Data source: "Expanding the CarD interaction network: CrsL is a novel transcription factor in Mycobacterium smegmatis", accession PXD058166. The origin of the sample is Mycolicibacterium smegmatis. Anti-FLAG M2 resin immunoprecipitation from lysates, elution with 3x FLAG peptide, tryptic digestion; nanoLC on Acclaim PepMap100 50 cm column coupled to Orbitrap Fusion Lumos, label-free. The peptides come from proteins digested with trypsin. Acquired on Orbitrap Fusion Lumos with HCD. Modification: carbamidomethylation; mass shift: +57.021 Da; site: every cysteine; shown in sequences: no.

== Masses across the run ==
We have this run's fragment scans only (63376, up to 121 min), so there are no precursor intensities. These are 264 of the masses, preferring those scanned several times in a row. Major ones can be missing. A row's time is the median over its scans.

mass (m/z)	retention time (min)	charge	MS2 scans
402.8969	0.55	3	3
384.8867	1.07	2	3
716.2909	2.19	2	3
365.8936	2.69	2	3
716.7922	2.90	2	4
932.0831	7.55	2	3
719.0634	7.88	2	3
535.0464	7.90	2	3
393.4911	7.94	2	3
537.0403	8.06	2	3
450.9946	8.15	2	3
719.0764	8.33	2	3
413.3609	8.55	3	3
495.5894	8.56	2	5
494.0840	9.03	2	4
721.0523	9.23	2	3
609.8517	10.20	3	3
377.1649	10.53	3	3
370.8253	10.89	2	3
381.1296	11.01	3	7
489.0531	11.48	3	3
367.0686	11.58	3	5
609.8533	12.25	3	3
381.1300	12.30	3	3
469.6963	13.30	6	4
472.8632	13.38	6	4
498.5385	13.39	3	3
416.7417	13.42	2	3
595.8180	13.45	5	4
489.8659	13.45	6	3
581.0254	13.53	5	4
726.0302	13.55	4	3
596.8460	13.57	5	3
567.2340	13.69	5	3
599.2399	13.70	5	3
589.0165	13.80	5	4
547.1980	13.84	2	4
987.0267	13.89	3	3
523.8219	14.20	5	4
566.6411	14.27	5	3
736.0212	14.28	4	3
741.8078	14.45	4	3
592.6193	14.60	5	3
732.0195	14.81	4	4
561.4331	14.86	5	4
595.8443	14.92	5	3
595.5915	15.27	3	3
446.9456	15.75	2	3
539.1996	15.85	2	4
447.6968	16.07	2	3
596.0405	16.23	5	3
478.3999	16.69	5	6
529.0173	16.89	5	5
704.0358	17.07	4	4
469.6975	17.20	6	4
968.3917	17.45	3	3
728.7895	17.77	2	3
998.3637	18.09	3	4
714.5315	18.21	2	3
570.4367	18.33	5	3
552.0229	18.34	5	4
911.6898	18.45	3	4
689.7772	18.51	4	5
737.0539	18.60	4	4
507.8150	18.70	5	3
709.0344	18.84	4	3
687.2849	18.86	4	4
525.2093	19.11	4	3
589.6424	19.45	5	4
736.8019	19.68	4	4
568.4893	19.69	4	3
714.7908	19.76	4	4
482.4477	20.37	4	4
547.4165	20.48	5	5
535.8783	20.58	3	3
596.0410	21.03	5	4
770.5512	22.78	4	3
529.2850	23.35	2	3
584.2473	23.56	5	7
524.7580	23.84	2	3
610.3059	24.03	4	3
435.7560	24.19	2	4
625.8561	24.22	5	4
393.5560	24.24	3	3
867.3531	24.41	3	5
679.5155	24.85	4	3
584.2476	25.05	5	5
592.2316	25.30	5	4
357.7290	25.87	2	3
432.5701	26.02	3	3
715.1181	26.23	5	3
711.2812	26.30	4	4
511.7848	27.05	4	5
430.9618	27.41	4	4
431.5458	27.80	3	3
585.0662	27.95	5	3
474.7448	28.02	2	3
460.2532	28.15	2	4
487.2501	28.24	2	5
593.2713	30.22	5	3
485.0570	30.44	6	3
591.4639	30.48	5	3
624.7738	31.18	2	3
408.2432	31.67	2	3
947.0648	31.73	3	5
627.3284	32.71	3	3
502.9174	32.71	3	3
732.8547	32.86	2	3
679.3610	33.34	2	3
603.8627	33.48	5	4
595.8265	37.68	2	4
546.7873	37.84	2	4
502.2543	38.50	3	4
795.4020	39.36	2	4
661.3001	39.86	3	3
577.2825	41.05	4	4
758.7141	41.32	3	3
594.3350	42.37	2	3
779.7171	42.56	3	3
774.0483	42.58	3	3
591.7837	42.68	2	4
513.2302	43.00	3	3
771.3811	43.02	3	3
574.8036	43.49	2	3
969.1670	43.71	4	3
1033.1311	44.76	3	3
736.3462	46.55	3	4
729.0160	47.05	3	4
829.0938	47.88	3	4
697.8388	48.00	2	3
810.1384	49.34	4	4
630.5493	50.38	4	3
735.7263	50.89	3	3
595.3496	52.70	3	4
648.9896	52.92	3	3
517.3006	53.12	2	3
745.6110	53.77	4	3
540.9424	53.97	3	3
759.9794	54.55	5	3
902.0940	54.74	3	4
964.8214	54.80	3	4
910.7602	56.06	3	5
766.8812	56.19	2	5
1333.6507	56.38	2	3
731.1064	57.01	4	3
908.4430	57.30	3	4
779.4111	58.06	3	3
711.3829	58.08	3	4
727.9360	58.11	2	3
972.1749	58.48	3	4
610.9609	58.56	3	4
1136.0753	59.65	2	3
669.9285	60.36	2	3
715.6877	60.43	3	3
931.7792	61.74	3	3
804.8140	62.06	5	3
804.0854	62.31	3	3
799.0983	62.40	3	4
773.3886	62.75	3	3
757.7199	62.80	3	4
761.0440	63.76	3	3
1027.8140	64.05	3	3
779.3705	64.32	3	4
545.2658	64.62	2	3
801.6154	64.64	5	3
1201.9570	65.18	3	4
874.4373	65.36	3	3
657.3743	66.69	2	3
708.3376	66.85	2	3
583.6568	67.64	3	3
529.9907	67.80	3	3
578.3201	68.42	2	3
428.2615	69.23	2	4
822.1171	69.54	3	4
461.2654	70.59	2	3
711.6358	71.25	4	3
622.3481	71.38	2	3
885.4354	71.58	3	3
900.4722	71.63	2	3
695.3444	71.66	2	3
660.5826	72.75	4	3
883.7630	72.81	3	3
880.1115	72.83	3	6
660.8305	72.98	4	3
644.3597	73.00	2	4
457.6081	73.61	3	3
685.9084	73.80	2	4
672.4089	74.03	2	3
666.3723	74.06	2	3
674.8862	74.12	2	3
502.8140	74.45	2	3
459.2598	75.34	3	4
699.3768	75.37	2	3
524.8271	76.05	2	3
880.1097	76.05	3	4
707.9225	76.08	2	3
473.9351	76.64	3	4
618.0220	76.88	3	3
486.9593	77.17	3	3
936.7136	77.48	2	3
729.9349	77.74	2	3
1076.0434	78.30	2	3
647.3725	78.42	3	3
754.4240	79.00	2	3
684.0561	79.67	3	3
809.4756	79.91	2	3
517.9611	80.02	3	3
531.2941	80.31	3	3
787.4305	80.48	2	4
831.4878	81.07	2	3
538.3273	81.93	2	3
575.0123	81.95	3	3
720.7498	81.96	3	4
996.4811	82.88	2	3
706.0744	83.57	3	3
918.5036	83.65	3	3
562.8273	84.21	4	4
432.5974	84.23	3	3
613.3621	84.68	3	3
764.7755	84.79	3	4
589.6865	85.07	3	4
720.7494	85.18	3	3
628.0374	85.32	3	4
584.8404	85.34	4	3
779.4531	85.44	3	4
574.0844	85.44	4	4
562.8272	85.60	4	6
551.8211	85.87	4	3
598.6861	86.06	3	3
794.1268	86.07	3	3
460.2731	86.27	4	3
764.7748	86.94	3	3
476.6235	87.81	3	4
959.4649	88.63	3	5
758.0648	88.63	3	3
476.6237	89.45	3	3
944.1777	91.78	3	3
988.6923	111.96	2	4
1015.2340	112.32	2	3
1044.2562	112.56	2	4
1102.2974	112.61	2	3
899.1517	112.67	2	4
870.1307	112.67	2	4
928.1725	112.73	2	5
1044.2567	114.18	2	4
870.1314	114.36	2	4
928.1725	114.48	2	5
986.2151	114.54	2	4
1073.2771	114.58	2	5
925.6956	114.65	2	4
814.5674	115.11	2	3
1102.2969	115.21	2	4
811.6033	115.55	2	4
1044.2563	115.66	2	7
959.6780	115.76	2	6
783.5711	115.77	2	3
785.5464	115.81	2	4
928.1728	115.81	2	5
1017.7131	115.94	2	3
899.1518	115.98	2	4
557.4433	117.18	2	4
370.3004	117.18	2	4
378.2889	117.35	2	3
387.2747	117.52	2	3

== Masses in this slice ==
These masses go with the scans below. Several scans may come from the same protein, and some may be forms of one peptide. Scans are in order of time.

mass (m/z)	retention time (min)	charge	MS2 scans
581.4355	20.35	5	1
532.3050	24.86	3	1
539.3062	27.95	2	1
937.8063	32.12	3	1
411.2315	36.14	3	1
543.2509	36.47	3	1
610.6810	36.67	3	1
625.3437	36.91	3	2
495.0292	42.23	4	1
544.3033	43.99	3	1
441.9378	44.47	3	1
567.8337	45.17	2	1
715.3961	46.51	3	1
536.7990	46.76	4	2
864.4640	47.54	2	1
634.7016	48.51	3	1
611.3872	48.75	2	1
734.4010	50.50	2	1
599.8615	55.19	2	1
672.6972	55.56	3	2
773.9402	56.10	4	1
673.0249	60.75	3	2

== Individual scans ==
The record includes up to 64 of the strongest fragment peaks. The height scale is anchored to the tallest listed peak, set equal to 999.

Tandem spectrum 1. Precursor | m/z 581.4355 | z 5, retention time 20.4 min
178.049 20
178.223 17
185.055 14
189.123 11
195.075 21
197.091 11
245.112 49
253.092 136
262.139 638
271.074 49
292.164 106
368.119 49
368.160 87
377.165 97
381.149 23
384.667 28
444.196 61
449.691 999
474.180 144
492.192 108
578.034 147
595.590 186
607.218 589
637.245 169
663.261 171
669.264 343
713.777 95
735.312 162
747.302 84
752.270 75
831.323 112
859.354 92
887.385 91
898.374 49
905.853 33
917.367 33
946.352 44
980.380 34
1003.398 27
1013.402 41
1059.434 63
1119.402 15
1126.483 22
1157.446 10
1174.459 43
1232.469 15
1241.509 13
Match: none found

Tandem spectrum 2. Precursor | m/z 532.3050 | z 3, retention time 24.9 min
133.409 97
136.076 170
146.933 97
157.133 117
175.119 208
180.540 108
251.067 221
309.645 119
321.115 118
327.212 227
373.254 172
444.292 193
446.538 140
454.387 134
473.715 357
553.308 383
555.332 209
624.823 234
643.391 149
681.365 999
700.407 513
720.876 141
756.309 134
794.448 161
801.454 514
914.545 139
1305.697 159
Match: RVAPEQLTGAQAVVR (99%)
Protein: Acetolactate synthase (ilvB, I7FZV4)
Matched peaks: 175.119: y1 | 373.254: y3 | 444.292: y4 | 643.391: y6 | 700.407: y7 | 801.454: y8 | 914.545: y9 | 327.212: b3 | 553.308: b5 | 681.365: b6 | 794.448: b7

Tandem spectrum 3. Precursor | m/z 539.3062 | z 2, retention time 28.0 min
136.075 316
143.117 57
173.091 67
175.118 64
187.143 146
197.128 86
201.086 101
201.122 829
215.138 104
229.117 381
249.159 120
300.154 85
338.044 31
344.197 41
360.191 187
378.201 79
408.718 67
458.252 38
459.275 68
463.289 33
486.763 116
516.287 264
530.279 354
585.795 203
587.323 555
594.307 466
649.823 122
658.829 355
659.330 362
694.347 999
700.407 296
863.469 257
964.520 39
Match: LTYLAGNAVR (99%)
Protein: DoxX family protein (MSMEI_0796, I7G2G0)
Matched peaks: 175.118: y1 | 516.287: y5 | 587.323: y6 | 700.407: y7 | 863.469: y8 | 964.520: y9 | 215.138: b2 | 378.201: b3 | 197.128: b2-H2O | 360.191: b3-H2O | 187.143: a2 | 136.075: imm Y

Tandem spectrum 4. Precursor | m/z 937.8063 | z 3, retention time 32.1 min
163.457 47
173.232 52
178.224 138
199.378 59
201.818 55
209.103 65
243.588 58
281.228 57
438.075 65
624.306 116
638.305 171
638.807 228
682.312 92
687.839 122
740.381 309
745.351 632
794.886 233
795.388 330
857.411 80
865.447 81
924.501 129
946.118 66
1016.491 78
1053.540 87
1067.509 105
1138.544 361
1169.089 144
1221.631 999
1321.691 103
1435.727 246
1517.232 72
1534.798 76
Match: no confident match

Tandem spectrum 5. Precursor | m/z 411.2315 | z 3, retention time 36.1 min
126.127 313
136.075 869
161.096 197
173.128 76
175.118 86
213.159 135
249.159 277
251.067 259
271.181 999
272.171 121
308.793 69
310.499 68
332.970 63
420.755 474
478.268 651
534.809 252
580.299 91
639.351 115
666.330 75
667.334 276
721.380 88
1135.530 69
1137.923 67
Match: YLDALDIRPR (99%)
Protein: ATP binding protein of ABC transporter (MSMEG_1711, A0QT49)
Matched peaks: 175.118: y1 | 272.171: y2 | 271.181: y4++ | 420.755: y7++ | 478.268: y8++ | 534.809: y9++ | 639.351: y5-NH3 | 249.159: a2 | 136.075: imm Y

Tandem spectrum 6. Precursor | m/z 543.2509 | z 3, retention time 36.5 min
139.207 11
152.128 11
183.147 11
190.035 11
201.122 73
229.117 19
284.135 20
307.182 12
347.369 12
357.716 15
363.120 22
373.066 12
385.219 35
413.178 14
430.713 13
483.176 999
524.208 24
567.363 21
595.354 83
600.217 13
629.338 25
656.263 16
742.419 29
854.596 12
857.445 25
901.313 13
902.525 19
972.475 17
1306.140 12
Match: DIRPLFDDNEEGHA (99%)
Protein: Acetolactate synthase (ilvB, I7FZV4)
Matched peaks: 284.135: y3 | 413.178: y4 | 656.263: y6 | 229.117: b2 | 385.219: b3 | 595.354: b5 | 742.419: b6 | 857.445: b7 | 972.475: b8 | 524.208: y5-H2O | 201.122: a2 | 567.363: a5

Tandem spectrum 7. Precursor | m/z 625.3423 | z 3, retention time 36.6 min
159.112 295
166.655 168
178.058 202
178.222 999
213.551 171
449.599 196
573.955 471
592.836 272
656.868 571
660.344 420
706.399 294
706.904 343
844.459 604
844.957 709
Match: SVFEVQAVRPGETVTVR (90%)
Protein: SEC-C motif domain protein (MSMEI_1247, I7FFT2)
Matched peaks: 592.836: y11++ | 656.868: y12++ | 706.399: y13++ | 844.459: y15++ | 159.112: a2 | 706.904: y13++ isotope | 844.957: y15++ isotope

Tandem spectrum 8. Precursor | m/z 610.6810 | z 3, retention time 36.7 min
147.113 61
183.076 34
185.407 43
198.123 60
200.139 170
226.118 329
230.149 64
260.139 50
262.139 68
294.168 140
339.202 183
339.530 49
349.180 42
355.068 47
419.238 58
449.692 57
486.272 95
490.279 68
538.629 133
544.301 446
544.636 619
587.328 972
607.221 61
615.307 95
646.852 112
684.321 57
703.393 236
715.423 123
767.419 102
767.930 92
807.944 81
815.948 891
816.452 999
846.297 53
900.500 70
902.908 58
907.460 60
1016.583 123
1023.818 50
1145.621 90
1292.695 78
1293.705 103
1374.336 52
Match: AKPQLFESITKPAFPR (99%)
Protein: DoxX family protein (MSMEI_0796, I7G2G0)
Matched peaks: 419.238: y3 | 490.279: y4 | 587.328: y5 | 294.168: y5++ | 715.423: y6 | 1016.583: y9 | 1145.621: y10 | 1292.695: y11 | 646.852: y11++ | 703.393: y12++ | 767.419: y13++ | 815.948: y14++ | 544.301: y14+++ | 200.139: b2 | 198.123: internal-PQ-CO | 226.118: internal-PQ | 230.149: internal-TK | 339.202: internal-PQL | 486.272: internal-PQLF | 615.307: internal-PQLFE | 544.636: y14+++ isotope | 816.452: y14++ isotope | 1293.705: y11 isotope

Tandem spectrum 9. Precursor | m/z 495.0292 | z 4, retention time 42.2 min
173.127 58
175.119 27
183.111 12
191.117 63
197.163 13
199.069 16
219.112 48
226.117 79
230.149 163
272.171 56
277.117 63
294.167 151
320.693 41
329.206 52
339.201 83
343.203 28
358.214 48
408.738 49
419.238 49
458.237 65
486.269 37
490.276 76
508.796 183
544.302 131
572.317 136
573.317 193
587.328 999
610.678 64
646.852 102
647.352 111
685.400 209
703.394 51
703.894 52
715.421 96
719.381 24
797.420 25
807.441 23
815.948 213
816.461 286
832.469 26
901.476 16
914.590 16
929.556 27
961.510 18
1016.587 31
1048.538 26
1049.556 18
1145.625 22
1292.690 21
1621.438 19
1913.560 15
Compared with scan 8, the neutral mass is about 147.07 Da heavier. The peaks in common include scan 8's y6, y9, y10, y11, y11++, y12++, y14++ and y14+++.
Match: FAKPQLFESITKPAFPR (99%)
Protein: DoxX family protein (MSMEI_0796, I7G2G0)
Matched peaks: 175.119: y1 | 272.171: y2 | 419.238: y3 | 490.276: y4 | 587.328: y5 | 294.167: y5++ | 715.421: y6 | 358.214: y6++ | 816.461: y7 | 408.738: y7++ | 929.556: y8 | 1016.587: y9 | 508.796: y9++ | 1145.625: y10 | 573.317: y10++ | 1292.690: y11 | 646.852: y11++ | 703.394: y12++ | 815.948: y14++ | 544.302: y14+++ | 610.678: y16+++ | 219.112: b2 | 572.317: b5 | 685.400: b6 | 343.203: b6++ | 832.469: b7 | 961.510: b8 | 1048.538: b9 | 807.441: y14-NH3++ | 191.117: a2 | 226.117: internal-PQ | 230.149: internal-TK | 277.117: internal-FE | 339.201: internal-PQL | 486.269: internal-PQLF | 647.352: y11++ isotope | 703.894: y12++ isotope

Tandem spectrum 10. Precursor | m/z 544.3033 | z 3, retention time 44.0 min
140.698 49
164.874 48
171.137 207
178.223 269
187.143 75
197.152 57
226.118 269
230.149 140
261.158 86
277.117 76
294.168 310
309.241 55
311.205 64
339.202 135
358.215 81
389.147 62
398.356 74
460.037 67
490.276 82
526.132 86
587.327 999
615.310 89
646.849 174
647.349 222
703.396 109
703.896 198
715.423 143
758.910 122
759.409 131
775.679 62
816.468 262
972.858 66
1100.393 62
Relative to scan 8, this peptide measures about 199.13 Da lighter. The peaks in common include that scan's y4, y5, y5++, y6, y11++ and y12++.
Match: PQLFESITKPAFPR (99%)
Protein: DoxX family protein (MSMEI_0796, I7G2G0)
Matched peaks: 490.276: y4 | 587.327: y5 | 294.168: y5++ | 715.423: y6 | 358.215: y6++ | 816.468: y7 | 646.849: y11++ | 703.396: y12++ | 226.118: b2 | 339.202: b3 | 615.310: b5 | 758.910: y13-NH3++ | 311.205: a3 | 230.149: internal-TK | 261.158: internal-LF | 277.117: internal-FE | 647.349: y11++ isotope | 759.409: y13-NH3++ isotope

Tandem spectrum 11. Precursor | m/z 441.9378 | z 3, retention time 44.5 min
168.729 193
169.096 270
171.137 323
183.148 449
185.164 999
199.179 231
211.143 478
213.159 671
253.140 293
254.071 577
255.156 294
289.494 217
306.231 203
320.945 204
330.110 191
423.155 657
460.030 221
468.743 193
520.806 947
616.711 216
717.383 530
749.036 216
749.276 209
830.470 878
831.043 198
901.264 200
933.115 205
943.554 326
Match: VIAPLLDELGKR (90%)
Protein: Uncharacterized protein (MSMEG_6430, A0R655)
Matched peaks: 717.383: y6 | 830.470: y7 | 943.554: y8 | 520.806: y9++ | 213.159: b2 | 185.164: a2 | 169.096: internal-AP | 183.148: internal-PL-CO | 211.143: internal-PL

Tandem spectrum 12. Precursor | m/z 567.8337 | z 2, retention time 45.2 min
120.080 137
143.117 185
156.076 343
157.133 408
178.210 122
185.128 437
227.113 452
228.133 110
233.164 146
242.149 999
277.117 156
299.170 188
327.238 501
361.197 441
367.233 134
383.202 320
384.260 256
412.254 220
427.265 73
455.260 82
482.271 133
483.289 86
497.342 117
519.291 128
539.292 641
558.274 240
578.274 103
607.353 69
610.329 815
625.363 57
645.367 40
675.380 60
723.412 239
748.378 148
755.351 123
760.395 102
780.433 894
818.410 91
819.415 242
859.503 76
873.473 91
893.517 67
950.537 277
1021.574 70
Match: LAGLGLAGVGVAH (99%)
Protein: DoxX family protein (MSMEI_0796, I7G2G0)
Matched peaks: 156.076: y1 | 227.113: y2 | 383.202: y4 | 482.271: y5 | 539.292: y6 | 610.329: y7 | 723.412: y8 | 780.433: y9 | 893.517: y10 | 950.537: y11 | 1021.574: y12 | 185.128: b2 | 242.149: b3 | 412.254: b5 | 157.133: a2 | 384.260: a5 | 228.133: internal-GLG | 299.170: internal-AGLG

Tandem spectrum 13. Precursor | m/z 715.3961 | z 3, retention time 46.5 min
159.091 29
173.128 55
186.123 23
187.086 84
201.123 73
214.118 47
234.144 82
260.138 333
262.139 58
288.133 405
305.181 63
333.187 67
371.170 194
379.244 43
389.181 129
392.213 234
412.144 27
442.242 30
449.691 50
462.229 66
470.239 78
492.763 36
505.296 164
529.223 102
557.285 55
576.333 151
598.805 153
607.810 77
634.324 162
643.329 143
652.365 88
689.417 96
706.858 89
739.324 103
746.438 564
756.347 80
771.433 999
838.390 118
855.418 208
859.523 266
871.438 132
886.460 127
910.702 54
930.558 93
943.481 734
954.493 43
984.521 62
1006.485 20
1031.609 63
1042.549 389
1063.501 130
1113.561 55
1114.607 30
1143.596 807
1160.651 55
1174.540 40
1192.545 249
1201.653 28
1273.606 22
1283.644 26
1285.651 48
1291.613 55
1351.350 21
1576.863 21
Match: KHIYTNGGIETALGLALSASK (99%)
Protein: DoxX family protein (MSMEI_0796, I7G2G0)
Matched peaks: 234.144: y2 | 305.181: y3 | 392.213: y4 | 505.296: y5 | 576.333: y6 | 689.417: y7 | 746.438: y8 | 859.523: y9 | 930.558: y10 | 1031.609: y11 | 1160.651: y12 | 379.244: b3 | 871.438: b8 | 984.521: b9 | 492.763: b9++ | 1113.561: b10 | 557.285: b10++ | 607.810: b11++ | 1285.651: b12 | 643.329: b12++ | 598.805: b11-H2O++ | 634.324: b12-H2O++

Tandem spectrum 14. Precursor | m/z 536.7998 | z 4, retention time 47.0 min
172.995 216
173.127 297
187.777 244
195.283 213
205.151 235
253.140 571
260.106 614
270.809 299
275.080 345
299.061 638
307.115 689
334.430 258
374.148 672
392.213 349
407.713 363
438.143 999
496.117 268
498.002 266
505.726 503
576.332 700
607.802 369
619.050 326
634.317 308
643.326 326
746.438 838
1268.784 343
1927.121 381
Same neutral mass as scan 13, at another charge. Recurring here: that scan's b11++, b12++, y4, y6 and y8.
Match: KHIYTNGGIETALGLALSASK (90%)
Protein: DoxX family protein (MSMEI_0796, I7G2G0)
Matched peaks: 392.213: y4 | 576.332: y6 | 746.438: y8 | 253.140: b6+++ | 407.713: b7++ | 607.802: b11++ | 643.326: b12++ | 634.317: b12-H2O++

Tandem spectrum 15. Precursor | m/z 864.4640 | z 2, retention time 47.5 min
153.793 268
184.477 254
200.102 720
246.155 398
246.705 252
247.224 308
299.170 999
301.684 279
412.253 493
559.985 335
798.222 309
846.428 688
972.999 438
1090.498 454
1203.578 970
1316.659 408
Match: AQVLILDEPTSSLDAR (90%)
Protein: ATP binding protein of ABC transporter (MSMEG_1711, A0QT49)
Matched peaks: 246.155: y2 | 846.428: y8 | 1090.498: y10 | 1203.578: y11 | 1316.659: y12 | 200.102: b2 | 299.170: b3 | 412.253: b4

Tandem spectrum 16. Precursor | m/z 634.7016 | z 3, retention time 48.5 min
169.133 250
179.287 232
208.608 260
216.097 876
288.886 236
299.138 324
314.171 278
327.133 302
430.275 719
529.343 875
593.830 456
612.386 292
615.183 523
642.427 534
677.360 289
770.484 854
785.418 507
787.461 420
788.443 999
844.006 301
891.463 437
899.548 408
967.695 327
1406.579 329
Match: SQLGSHPIAIQQLVAIAR (90%)
Protein: ATP binding protein of ABC transporter (MSMEG_1711, A0QT49)
Matched peaks: 430.275: y4 | 529.343: y5 | 642.427: y6 | 770.484: y7 | 787.461: y15++ | 844.006: y16++ | 216.097: b2 | 891.463: b9

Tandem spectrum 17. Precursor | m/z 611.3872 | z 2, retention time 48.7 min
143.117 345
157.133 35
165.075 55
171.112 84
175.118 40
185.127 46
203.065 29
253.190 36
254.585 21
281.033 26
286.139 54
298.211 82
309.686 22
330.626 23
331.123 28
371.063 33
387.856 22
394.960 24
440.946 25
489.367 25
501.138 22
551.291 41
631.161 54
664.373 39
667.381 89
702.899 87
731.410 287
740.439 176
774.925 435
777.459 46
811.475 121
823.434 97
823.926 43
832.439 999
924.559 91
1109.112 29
Match: ALIIAPNLVAAR (90%)
Protein: Virulence factor mce family protein (MSMEG_5897, A0R4N5)
Matched peaks: 175.118: y1 | 740.439: y7 | 811.475: y8 | 924.559: y9 | 185.127: b2 | 298.211: b3 | 157.133: a2
Probable co-eluting peptide: GIDSGAITRADLLNYVR [z=3] - 171.112: b2 | 286.139: b3 | 551.291: y4 | 664.373: y5 | 777.459: y6

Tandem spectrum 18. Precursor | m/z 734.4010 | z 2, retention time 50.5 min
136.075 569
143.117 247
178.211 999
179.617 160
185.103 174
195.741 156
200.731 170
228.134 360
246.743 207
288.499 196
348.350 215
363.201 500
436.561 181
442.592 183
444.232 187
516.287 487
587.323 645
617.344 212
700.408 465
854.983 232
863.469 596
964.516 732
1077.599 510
Against scan 3, the neutral mass is about 390.19 Da heavier. The peaks in common include that scan's y5, y6, y7, y8 and y9.
Match: AVGYLTYLAGNAVR (99%)
Protein: DoxX family protein (MSMEI_0796, I7G2G0)
Matched peaks: 516.287: y5 | 587.323: y6 | 700.408: y7 | 863.469: y8 | 964.516: y9 | 1077.599: y10 | 228.134: b3 | 143.117: a2 | 136.075: imm Y

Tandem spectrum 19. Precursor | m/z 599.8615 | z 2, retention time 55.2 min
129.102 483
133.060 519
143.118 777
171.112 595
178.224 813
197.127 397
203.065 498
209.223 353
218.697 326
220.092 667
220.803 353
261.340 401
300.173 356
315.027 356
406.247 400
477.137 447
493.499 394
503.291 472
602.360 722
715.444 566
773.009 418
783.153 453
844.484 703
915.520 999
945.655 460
Match: AVIAELVQSLR (99%)
Protein: Acetolactate synthase (ilvB, I7FZV4)
Matched peaks: 503.291: y4 | 602.360: y5 | 715.444: y6 | 844.484: y7 | 915.520: y8 | 171.112: b2 | 143.118: a2

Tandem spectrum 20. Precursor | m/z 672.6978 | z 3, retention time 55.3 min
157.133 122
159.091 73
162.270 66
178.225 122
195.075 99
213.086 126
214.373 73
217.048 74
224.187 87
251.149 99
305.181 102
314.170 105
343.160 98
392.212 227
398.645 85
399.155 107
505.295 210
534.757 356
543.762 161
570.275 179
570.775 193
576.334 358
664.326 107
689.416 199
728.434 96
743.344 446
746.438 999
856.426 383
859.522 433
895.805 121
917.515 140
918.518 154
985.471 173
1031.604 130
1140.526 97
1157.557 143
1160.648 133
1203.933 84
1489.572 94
Relative to scan 13, this peptide measures about 128.09 Da lighter. Recurring here: scan 13's y4, y5, y6, y7, y8, y9, y11 and y12. Moved by the same mass, divided by the ion's charge: that scan's b3 to 251.149 (b2 here), b8 to 743.344 (b7 here), b9 to 856.426 (b8 here), b10 to 985.471 (b9 here), b11++ to 543.762 (b10++ here).
Match: HIYTNGGIETALGLALSASK (99%)
Protein: DoxX family protein (MSMEI_0796, I7G2G0)
Matched peaks: 305.181: y3 | 392.212: y4 | 505.295: y5 | 576.334: y6 | 689.416: y7 | 746.438: y8 | 859.522: y9 | 1031.604: y11 | 1160.648: y12 | 251.149: b2 | 743.344: b7 | 856.426: b8 | 985.471: b9 | 543.762: b10++ | 1157.557: b11 | 664.326: b13++ | 728.434: y8-H2O | 534.757: b10-H2O++ | 1140.526: b11-NH3 | 570.275: b11-H2O++ | 570.775: b11-H2O++ isotope

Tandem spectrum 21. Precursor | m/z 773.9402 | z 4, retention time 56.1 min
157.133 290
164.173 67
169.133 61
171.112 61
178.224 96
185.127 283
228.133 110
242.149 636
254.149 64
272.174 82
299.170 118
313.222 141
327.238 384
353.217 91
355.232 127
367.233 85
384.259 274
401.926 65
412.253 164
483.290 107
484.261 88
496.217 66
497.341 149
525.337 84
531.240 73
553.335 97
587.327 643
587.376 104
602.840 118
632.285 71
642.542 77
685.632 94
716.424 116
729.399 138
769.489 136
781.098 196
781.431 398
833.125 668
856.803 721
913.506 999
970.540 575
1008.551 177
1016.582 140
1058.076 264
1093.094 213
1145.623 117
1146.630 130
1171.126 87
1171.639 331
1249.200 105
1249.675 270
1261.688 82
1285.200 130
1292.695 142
Against scan 9, the neutral mass is about 1115.64 Da heavier. The peaks in common include that scan's y2, y5, y9, y10 and y11.
Match: LAGLGLAGVGVAHFAKPQLFESITKPAFPR (90%)
Protein: DoxX family protein (MSMEI_0796, I7G2G0)
Matched peaks: 272.174: y2 | 587.327: y5 | 1016.582: y9 | 1145.623: y10 | 1292.695: y11 | 1093.094: y19++ | 781.098: y21+++ | 833.125: y23+++ | 856.803: y24+++ | 913.506: y26+++ | 185.127: b2 | 242.149: b3 | 355.232: b4 | 412.253: b5 | 525.337: b6 | 157.133: a2 | 327.238: a4 | 384.259: a5 | 497.341: a6 | 171.112: internal-GL | 228.133: internal-GLG | 299.170: internal-AGLG | 484.261: internal-HFAK | 781.431: y21+++ isotope | 1146.630: y10 isotope

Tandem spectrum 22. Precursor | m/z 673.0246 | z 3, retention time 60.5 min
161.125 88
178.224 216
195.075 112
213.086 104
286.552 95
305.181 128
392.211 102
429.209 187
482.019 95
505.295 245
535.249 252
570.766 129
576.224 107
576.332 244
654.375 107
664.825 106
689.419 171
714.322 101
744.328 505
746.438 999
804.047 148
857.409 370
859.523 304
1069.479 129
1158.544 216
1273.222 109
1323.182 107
Compared with scan 20, this peptide measures about 0.98 Da heavier. Shared peaks include scan 20's y3, y4, y5, y6, y7, y8 and y9. Moved by the same mass, divided by the ion's charge: scan 20's b7 to 744.328, b8 to 857.409, b11 to 1158.544, b13++ to 664.825.
Match: HIYTN(deam)GGIETALGLALSASK (80%); else none of these (20%)
Protein: DoxX family protein (MSMEI_0796, I7G2G0), if the peptide is right
Matched peaks: 305.181: y3 | 392.211: y4 | 505.295: y5 | 576.332: y6 | 689.419: y7 | 746.438: y8 | 859.523: y9 | 744.328: b7 | 857.409: b8 | 429.209: b8++ | 1158.544: b11 | 664.825: b13++ | 535.249: b10-H2O++ | 570.766: b11-H2O++

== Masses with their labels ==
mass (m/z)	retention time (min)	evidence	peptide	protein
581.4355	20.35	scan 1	not assigned	-
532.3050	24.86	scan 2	RVAPEQLTGAQAVVR	ilvB
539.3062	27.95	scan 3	LTYLAGNAVR	DoxX family protein (I7G2G0)
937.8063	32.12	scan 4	not assigned	-
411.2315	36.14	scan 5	YLDALDIRPR	ATP binding protein of ABC transporter (A0QT49)
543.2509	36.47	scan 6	DIRPLFDDNEEGHA	ilvB
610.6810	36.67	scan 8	AKPQLFESITKPAFPR	DoxX family protein (I7G2G0)
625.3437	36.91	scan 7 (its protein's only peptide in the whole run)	SVFEVQAVRPGETVTVR	SEC-C motif domain protein (I7FFT2) (rests on one peptide)
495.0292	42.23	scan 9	FAKPQLFESITKPAFPR	DoxX family protein (I7G2G0)
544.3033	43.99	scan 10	PQLFESITKPAFPR	DoxX family protein (I7G2G0)
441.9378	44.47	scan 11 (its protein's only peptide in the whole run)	VIAPLLDELGKR	Uncharacterized protein (A0R655) (rests on one peptide)
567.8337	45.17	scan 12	LAGLGLAGVGVAH	DoxX family protein (I7G2G0)
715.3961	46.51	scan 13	KHIYTNGGIETALGLALSASK	DoxX family protein (I7G2G0)
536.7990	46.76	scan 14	KHIYTNGGIETALGLALSASK	DoxX family protein (I7G2G0)
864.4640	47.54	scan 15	AQVLILDEPTSSLDAR	ATP binding protein of ABC transporter (A0QT49)
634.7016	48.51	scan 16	SQLGSHPIAIQQLVAIAR	ATP binding protein of ABC transporter (A0QT49)
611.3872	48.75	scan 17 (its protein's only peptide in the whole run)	ALIIAPNLVAAR	Virulence factor mce family protein (A0R4N5) (rests on one peptide)
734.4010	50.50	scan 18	AVGYLTYLAGNAVR	DoxX family protein (I7G2G0)
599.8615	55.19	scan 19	AVIAELVQSLR	ilvB
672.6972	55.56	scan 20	HIYTNGGIETALGLALSASK	DoxX family protein (I7G2G0)
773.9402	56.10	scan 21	LAGLGLAGVGVAHFAKPQLFESITKPAFPR	DoxX family protein (I7G2G0)
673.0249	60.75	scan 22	HIYTN(deam)GGIETALGLALSASK (uncertain)	DoxX family protein (I7G2G0), if the peptide is right

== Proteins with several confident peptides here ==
- Scans 2, 6 and 19: 3 peptides of Acetolactate synthase (ilvB, I7FZV4). These scans cover residues 31-45, 357-367 and 605-618 of its 618 residues.
- Scans 3, 8, 9, 10, 12, 13, 14, 18, 20 and 21: 9 peptides of DoxX family protein (MSMEI_0796, I7G2G0). These scans cover residues 21-50, 54-74 and 83-96 of its 98 residues. Scan 22 may belong here too.
- Scans 5, 15 and 16: 3 peptides of ATP binding protein of ABC transporter (MSMEG_1711, A0QT49). These scans cover residues 136-153, 159-174 and 386-395 of its 502 residues.